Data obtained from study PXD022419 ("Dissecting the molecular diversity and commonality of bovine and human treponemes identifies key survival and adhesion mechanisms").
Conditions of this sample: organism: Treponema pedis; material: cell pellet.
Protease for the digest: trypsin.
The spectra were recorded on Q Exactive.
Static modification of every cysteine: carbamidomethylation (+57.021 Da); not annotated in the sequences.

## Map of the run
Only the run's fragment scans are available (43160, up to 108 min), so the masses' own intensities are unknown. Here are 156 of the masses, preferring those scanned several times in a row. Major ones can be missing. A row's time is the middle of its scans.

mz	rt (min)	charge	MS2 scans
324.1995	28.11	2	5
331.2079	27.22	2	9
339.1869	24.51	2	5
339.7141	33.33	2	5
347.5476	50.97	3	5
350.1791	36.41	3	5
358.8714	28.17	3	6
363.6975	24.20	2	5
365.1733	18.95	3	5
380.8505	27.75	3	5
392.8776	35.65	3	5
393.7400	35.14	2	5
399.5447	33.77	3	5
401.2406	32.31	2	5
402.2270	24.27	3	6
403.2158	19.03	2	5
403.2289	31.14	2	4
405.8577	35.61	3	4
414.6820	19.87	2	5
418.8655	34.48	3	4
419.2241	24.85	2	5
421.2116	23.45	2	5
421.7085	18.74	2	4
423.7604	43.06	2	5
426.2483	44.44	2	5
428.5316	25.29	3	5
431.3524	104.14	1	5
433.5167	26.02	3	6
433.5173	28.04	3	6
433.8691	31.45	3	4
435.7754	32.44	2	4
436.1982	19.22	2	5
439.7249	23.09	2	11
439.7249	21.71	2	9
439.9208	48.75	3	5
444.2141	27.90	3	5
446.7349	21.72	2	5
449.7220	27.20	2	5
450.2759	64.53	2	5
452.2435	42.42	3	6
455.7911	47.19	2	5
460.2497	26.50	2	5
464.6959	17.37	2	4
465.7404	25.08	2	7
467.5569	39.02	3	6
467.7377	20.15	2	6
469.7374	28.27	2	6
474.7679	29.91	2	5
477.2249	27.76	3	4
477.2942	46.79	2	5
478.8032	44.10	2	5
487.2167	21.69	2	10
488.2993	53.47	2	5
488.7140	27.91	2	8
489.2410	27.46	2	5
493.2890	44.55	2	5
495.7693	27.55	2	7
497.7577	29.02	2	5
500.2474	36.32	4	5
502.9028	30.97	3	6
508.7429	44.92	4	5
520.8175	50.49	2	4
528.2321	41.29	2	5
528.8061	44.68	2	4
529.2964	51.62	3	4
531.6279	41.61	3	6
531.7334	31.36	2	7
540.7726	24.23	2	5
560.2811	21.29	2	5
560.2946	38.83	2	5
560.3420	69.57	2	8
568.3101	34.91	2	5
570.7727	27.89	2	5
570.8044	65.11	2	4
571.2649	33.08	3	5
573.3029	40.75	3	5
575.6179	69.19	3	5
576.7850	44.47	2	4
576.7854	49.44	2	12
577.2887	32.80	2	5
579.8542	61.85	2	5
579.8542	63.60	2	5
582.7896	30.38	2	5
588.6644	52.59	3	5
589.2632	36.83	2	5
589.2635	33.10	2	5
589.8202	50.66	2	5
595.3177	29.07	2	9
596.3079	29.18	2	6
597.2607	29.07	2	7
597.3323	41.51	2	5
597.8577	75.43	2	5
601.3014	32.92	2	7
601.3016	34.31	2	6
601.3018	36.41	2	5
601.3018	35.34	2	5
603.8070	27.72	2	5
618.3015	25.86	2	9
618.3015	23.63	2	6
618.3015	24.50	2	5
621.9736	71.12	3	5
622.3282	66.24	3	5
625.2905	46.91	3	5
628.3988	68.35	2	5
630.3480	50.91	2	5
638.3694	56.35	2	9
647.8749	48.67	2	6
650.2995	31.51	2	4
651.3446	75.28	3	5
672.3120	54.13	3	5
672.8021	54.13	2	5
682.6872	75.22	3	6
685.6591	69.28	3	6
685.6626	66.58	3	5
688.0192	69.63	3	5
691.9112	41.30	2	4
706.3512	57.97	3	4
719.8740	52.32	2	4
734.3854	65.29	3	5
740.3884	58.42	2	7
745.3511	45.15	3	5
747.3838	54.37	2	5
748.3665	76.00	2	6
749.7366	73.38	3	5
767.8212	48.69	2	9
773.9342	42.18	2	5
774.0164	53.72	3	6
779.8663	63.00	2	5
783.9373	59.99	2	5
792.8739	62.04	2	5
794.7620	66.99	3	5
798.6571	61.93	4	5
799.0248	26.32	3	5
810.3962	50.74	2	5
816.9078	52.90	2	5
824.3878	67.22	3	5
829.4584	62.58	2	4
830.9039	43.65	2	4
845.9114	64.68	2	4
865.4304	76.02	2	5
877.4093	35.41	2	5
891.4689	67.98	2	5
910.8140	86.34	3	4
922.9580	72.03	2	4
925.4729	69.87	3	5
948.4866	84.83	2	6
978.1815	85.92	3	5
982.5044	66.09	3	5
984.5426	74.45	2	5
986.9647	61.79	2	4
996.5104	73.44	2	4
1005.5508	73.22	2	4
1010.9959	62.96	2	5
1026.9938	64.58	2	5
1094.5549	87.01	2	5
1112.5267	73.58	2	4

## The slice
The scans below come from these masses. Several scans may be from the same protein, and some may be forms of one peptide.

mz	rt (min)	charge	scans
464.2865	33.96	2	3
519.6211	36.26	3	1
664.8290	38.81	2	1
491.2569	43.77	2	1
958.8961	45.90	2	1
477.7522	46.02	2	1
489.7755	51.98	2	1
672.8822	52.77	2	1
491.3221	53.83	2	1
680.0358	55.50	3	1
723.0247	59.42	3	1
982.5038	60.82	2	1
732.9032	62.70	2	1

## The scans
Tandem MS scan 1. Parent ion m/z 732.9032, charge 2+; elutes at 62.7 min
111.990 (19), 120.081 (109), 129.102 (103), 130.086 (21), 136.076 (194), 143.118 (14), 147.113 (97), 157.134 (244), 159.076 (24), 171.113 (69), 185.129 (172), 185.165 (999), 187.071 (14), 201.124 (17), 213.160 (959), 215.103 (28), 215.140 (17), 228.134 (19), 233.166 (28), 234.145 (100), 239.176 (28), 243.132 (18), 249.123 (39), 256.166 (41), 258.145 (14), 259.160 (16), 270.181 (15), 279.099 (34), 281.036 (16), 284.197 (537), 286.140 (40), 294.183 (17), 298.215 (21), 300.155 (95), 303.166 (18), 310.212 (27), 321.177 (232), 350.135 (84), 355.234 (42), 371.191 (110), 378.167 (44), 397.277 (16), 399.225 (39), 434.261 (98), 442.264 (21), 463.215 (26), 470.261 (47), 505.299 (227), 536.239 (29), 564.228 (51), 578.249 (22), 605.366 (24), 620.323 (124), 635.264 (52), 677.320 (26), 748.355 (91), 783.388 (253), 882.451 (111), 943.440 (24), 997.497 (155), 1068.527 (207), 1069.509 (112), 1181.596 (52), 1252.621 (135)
Candidates, best first: {"IVALADVYDALSSK": "secure, 99%"}
Annotated peaks:
- 185.17: a2
- 213.16: b2
- 284.20: b3
- 783.39: y7
- 157.13: int(AL-CO)
- 321.18: y3
- 505.30: y5
- 1068.53: y10
- 136.08: Y immonium
- 185.13: int(AL)
- 997.50: y9
- 620.32: y6
- 882.45: y8
- 371.19: int(ALAD)
- 129.10: y1-H2O
- 234.15: y2
- 434.26: y4
- 147.11: y1
- 300.16: int(LAD)
- 350.14: int(YDA)
- 171.11: int(VA)
- 1181.60: y11
- 378.17: int(DVY)
- 355.23: int(VALA)
- 256.17: int(ALA)
- 286.14: int(ADV)
- 399.23: int(LADV)
- 279.10: int(YD)
- 215.10: int(DV)
- 159.08: int(AD-CO)
- 130.09: y1-NH3
- 303.17: y3-H2O
- 201.12: int(LS)
- 397.28: b4
- 143.12: int(VA-CO)
- 187.07: int(AD)

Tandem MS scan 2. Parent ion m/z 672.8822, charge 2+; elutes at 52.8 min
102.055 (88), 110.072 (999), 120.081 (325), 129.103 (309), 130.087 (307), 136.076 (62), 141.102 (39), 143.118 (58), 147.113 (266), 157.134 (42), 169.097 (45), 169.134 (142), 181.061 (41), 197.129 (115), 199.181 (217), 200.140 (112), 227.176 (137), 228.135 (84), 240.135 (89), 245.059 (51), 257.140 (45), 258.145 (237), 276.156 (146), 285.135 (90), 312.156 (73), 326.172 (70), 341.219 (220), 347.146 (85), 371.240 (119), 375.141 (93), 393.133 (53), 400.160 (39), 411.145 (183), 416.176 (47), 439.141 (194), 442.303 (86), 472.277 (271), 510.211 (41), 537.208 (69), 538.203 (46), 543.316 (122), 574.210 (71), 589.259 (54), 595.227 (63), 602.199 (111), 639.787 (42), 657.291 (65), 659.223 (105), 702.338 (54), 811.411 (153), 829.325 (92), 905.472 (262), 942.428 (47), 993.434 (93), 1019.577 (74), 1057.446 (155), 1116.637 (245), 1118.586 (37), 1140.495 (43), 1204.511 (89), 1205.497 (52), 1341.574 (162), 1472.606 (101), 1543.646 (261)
Candidates, best first: {"LINVPDVYNIGK": "probable, 90%"}
Annotated peaks:
- 129.10: y1-H2O
- 130.09: y1-NH3
- 147.11: y1
- 905.47: y8
- 341.22: b3
- 199.18: a2
- 227.18: b2
- 136.08: Y immonium
- 1118.59: y10

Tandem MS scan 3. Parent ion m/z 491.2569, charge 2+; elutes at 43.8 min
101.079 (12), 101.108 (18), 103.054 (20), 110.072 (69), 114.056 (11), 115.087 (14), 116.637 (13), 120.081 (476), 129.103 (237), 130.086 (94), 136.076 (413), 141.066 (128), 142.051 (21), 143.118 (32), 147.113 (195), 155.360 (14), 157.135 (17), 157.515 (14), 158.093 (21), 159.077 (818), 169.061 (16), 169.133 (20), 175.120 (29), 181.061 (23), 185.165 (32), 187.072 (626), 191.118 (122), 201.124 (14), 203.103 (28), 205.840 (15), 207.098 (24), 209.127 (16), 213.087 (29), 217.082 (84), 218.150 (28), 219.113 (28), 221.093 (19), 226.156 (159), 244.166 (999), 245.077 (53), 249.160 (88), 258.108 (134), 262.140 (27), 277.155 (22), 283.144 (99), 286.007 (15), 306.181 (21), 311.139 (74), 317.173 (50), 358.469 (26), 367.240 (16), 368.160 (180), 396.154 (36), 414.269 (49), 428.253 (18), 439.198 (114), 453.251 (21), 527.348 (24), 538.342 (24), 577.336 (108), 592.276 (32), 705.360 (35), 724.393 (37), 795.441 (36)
Candidates, best first: {"DAAFYGIPK": "secure, 99%"}
Annotated peaks:
- 244.17: y2
- 159.08: a2
- 187.07: b2
- 120.08: F immonium
- 136.08: Y immonium
- 129.10: y1-H2O
- 147.11: y1
- 368.16: int(FYG)
- 226.16: y2-H2O
- 258.11: b3
- 191.12: int(AF-CO)
- 439.20: int(AFYG)
- 577.34: y5
- 283.14: int(FY-CO)
- 130.09: y1-NH3
- 311.14: int(FY)
- 414.27: y4
- 724.39: y6
- 795.44: y7
- 219.11: int(AF)
- 221.09: int(YG)
- 101.11: K immonium
- 169.06: b2-H2O

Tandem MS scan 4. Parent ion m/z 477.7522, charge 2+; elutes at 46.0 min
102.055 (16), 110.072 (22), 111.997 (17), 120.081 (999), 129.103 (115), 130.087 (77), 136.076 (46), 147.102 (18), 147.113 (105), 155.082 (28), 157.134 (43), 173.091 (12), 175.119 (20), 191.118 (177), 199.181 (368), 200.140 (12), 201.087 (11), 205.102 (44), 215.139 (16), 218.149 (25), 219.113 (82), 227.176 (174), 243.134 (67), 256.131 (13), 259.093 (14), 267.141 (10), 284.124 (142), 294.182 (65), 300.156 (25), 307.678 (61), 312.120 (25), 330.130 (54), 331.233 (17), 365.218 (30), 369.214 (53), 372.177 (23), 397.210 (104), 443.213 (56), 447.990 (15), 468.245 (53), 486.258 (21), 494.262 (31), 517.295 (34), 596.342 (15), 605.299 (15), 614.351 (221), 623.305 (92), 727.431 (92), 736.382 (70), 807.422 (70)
Candidates, best first: {"FAIEEAFK": "secure, 99%"}
Annotated peaks:
- 120.08: F immonium
- 191.12: a2
- 129.10: y1-H2O
- 147.11: y1
- 623.31: y5
- 219.11: b2
- 130.09: y1-NH3
- 736.38: y6
- 807.42: y7
- 243.13: int(IE)
- 294.18: y2
- 443.21: int(AIEE)
- 330.13: int(EEA)
- 494.26: y4
- 365.22: y3
- 312.12: int(EEA-H2O)
- 372.18: int(IEE)
- 102.06: E immonium
- 215.14: int(IE-CO)
- 605.30: y5-H2O
- 259.09: int(EE)
- 173.09: int(EA-CO)
- 201.09: int(EA)

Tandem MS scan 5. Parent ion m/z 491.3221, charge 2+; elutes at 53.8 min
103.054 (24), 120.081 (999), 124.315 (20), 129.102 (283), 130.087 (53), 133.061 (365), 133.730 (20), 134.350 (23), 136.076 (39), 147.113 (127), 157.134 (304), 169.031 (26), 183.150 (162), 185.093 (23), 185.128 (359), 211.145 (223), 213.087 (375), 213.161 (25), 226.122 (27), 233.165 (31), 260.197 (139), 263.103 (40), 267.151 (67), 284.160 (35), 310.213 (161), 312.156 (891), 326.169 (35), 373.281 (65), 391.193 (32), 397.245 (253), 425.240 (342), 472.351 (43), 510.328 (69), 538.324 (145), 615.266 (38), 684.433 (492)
Candidates, best first: {"IAIPDVILK": "secure, 99%"}
Annotated peaks:
- 312.16: int(PDV)
- 684.43: y6
- 185.13: b2
- 425.24: int(IPDV)
- 157.13: a2
- 129.10: y1-H2O
- 538.32: int(PDVIL)
- 260.20: y2
- 147.11: y1
- 373.28: y3
- 130.09: y1-NH3
- 472.35: y4
- 326.17: int(IPD)

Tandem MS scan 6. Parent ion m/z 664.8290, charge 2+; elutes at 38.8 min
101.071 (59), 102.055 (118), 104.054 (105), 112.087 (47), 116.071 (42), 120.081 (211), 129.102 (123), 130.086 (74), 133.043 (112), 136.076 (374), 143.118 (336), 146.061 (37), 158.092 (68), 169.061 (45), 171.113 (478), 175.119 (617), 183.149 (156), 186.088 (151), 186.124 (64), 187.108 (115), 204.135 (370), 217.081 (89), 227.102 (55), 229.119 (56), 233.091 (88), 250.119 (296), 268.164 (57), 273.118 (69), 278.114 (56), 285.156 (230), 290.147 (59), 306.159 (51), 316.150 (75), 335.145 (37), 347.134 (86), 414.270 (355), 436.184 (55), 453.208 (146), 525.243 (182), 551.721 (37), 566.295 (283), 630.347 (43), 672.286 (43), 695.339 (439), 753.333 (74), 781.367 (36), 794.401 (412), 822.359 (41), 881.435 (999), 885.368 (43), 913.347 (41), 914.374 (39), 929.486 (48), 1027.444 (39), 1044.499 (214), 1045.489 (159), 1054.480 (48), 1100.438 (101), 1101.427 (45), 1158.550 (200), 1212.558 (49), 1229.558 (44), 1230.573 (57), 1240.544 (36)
Candidates, best first: {"VANYSVEIYDR": "secure, 99%"}
Annotated peaks:
- 881.44: y7
- 175.12: y1
- 171.11: b2
- 695.34: y5
- 794.40: y6
- 136.08: Y immonium
- 143.12: a2
- 250.12: int(NY-CO)
- 566.30: y4
- 285.16: b3
- 1044.50: y8
- 1158.55: y9
- 186.09: int(AN)
- 453.21: y3
- 102.06: E immonium
- 187.11: int(SV)
- 316.15: int(SVE)
- 273.12: y2-NH3
- 158.09: y1-NH3
- 290.15: y2
- 229.12: int(VE)
- 278.11: int(NY)
- 436.18: y3-NH3
- 1212.56: y10-NH3
- 112.09: R-NH3 immonium
- 1229.56: y10

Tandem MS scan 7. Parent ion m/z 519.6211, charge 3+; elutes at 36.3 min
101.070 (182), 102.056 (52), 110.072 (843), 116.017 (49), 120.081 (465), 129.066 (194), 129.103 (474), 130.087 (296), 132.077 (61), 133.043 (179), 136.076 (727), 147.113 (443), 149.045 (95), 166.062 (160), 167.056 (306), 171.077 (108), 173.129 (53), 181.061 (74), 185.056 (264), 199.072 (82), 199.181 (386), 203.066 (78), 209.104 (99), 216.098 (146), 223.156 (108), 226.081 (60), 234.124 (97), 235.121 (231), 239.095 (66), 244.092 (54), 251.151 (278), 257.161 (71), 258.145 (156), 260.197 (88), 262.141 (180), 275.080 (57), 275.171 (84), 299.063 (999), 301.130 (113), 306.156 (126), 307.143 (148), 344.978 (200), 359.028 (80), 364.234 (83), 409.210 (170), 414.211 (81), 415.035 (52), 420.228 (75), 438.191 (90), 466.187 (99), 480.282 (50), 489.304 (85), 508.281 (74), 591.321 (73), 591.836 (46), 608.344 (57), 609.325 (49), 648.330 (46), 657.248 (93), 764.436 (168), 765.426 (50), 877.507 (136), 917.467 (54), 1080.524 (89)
Candidates, best first: {"LIIHYAQNDTLQK": "probable, 90%"}
Annotated peaks:
- 110.07: H immonium
- 136.08: Y immonium
- 129.10: y1-H2O
- 147.11: y1
- 199.18: a2
- 130.09: y1-NH3
- 101.07: Q immonium
- 258.15: y2-NH3
- 1080.52: y9
- 489.30: y4
- 275.17: y2
- 364.23: int(IIH)
- 414.21: int(IHY)
- 257.16: y2-H2O
- 917.47: y8

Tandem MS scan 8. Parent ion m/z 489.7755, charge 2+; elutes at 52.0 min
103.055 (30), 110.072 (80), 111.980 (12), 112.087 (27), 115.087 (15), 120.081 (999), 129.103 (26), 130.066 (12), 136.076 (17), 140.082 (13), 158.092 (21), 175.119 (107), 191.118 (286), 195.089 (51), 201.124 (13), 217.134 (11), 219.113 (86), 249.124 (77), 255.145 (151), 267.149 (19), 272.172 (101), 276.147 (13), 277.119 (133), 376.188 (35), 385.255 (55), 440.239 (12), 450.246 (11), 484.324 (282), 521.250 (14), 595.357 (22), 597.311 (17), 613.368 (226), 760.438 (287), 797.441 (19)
Candidates, best first: {"AFFEVLPR": "secure, 99%"}
Annotated peaks:
- 120.08: F immonium
- 760.44: y6
- 191.12: a2
- 484.32: y4
- 613.37: y5
- 255.15: y2-NH3
- 277.12: int(FE)
- 175.12: y1
- 272.17: y2
- 219.11: b2
- 249.12: int(FE-CO)
- 385.26: y3
- 376.19: int(FEV)
- 112.09: R-NH3 immonium
- 595.36: y5-H2O
- 158.09: y1-NH3

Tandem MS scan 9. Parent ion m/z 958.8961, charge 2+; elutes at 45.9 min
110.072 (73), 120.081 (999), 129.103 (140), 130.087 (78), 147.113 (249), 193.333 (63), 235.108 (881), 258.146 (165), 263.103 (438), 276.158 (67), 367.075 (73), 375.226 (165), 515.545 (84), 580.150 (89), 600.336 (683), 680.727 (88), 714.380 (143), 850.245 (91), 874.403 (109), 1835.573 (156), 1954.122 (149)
Candidates, best first: {"DFFDCTEQCNPQVEK": "secure, 99%"}
Annotated peaks:
- 120.08: F immonium
- 235.11: a2
- 600.34: y5
- 263.10: b2
- 147.11: y1
- 375.23: y3
- 258.15: y2-H2O
- 714.38: y6
- 129.10: y1-H2O
- 874.40: y7
- 130.09: y1-NH3
- 276.16: y2

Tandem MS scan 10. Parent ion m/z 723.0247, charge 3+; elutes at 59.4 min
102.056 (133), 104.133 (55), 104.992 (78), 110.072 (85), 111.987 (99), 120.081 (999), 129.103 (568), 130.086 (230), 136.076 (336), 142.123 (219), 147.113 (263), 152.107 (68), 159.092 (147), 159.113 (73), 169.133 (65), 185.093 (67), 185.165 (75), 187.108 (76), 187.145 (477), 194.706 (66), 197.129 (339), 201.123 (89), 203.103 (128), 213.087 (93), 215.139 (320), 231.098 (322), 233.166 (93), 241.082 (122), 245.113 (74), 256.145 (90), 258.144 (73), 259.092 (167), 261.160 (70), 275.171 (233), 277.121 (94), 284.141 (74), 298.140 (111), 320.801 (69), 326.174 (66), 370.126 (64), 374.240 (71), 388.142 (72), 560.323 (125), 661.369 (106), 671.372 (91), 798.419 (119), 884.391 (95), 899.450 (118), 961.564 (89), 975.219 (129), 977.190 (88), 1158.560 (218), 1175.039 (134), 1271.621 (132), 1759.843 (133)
Candidates, best first: {"LTEEEFFLMQTHTWVGAK": "probable, 90%"}
Annotated peaks:
- 120.08: F immonium
- 129.10: y1-H2O
- 187.15: a2
- 197.13: b2-H2O
- 231.10: int(TE)
- 215.14: b2
- 147.11: y1
- 275.17: y3
- 130.09: y1-NH3
- 1158.56: y10
- 259.09: int(EE)
- 159.09: W immonium
- 102.06: E immonium
- 203.10: int(TE-CO)
- 560.32: y5
- 241.08: int(EE-H2O)
- 798.42: y7
- 661.37: y6
- 277.12: int(EF)
- 213.09: int(TE-H2O)
- 233.17: int(FL-CO)
- 201.12: y2-NH3
- 110.07: H immonium
- 258.14: y3-NH3
- 374.24: y4
- 261.16: int(FL)
- 326.17: b3-H2O

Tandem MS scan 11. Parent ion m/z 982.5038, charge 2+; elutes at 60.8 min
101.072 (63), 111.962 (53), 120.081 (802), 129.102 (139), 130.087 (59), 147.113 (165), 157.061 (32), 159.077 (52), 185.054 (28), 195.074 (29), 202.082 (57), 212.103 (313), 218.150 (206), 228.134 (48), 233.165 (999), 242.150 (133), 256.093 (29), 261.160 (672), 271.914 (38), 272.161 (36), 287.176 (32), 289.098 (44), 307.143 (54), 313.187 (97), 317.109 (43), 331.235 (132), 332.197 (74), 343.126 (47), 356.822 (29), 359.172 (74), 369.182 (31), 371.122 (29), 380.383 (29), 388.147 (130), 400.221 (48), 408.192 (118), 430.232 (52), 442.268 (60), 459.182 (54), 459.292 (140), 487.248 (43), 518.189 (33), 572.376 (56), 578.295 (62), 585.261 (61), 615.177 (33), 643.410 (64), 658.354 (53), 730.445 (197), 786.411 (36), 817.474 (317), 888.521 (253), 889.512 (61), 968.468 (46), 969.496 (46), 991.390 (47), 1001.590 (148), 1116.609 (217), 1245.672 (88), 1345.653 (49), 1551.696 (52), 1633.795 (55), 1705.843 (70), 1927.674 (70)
Candidates, best first: {"FIASDNAEDLASSALQIAK": "secure, 99%"}
Annotated peaks:
- 233.17: a2
- 120.08: F immonium
- 261.16: b2
- 817.47: y8
- 888.52: y9
- 1116.61: y11
- 218.15: y2
- 730.45: y7
- 147.11: y1
- 1001.59: y10
- 459.29: y4
- 129.10: y1-H2O
- 242.15: int(LQ)
- 331.24: y3
- 388.15: int(ASDN)
- 313.19: int(ALQ)
- 1245.67: y12
- 332.20: b3
- 643.41: y6
- 101.07: Q immonium
- 442.27: y4-NH3
- 130.09: y1-NH3
- 572.38: y5
- 1633.80: b16
- 159.08: int(AS)
- 400.22: int(SALQ)
- 317.11: int(SDN)
- 272.16: int(IAS)

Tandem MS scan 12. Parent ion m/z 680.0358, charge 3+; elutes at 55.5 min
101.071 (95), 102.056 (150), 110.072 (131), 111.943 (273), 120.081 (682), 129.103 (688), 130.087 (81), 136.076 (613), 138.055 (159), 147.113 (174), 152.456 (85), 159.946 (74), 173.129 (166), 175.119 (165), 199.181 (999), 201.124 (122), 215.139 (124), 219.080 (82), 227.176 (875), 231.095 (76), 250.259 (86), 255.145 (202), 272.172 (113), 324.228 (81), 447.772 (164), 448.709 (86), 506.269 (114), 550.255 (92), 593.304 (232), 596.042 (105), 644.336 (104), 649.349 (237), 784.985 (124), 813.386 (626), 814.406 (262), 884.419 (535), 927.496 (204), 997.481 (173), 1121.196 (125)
Candidates, best first: not identified

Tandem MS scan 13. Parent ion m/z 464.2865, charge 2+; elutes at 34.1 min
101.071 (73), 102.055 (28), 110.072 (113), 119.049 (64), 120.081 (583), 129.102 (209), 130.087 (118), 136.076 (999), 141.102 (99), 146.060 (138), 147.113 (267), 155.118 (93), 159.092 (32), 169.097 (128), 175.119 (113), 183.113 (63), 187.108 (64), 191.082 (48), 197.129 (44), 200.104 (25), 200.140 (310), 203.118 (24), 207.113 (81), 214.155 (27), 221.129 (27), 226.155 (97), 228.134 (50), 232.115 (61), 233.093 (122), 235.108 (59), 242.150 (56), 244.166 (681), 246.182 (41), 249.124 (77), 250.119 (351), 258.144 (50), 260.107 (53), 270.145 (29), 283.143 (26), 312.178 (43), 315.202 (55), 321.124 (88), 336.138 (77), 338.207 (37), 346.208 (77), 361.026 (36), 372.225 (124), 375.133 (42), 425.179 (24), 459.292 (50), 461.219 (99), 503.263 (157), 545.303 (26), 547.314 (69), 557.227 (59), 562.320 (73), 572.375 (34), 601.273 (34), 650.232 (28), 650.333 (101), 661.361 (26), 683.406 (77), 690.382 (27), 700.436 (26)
Candidates, best first: {"NIQLLAQK": "secure, 99%"}
Annotated peaks:
- 200.14: a2
- 147.11: y1
- 129.10: y1-H2O
- 130.09: y1-NH3
- 346.21: y3
- 683.41: y6-NH3
- 101.07: Q immonium
- 258.14: y2-NH3
- 228.13: b2
- 459.29: y4
- 572.38: y5
- 700.44: y6

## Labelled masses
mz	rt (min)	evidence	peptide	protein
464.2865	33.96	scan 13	NIQLLAQK	Uncharacterized protein (S5ZSY7)
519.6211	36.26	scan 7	LIIHYAQNDTLQK	GAF domain/HD (S5ZQC7)
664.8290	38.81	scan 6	VANYSVEIYDR	GAF domain/HD (S5ZQC7)
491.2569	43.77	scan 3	DAAFYGIPK	Uncharacterized protein (S5ZSY7)
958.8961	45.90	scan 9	DFFDCTEQCNPQVEK	Uncharacterized protein (S5ZSY7)
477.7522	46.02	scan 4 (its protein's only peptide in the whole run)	FAIEEAFK	Acetyltransferase (S5ZTP5) (rests on one peptide)
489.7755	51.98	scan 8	AFFEVLPR	GAF domain/HD (S5ZQC7)
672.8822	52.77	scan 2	LINVPDVYNIGK	GAF domain/HD (S5ZQC7)
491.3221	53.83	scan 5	IAIPDVILK	GAF domain/HD (S5ZQC7)
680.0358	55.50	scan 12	unassigned	-
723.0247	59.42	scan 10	LTEEEFFLMQTHTWVGAK	GAF domain/HD (S5ZQC7)
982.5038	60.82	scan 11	FIASDNAEDLASSALQIAK	Uncharacterized protein (S5ZSY7)
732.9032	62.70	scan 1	IVALADVYDALSSK	GAF domain/HD (S5ZQC7)

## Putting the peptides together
- Scans 1, 2, 5, 6, 7, 8 and 10: 7 peptides of GAF domain/HD (TPE_2383, S5ZQC7, Treponema pedis). These scans cover residues 62-74, 106-117, 220-230, 261-269, 274-291, 355-368 and 399-406 of its 416 residues.
- Scans 3, 9, 11 and 13: 4 peptides of Uncharacterized protein (TPE_0734, S5ZSY7, Treponema pedis). These scans cover residues 17-44, 50-64 and 73-80 of its 188 residues.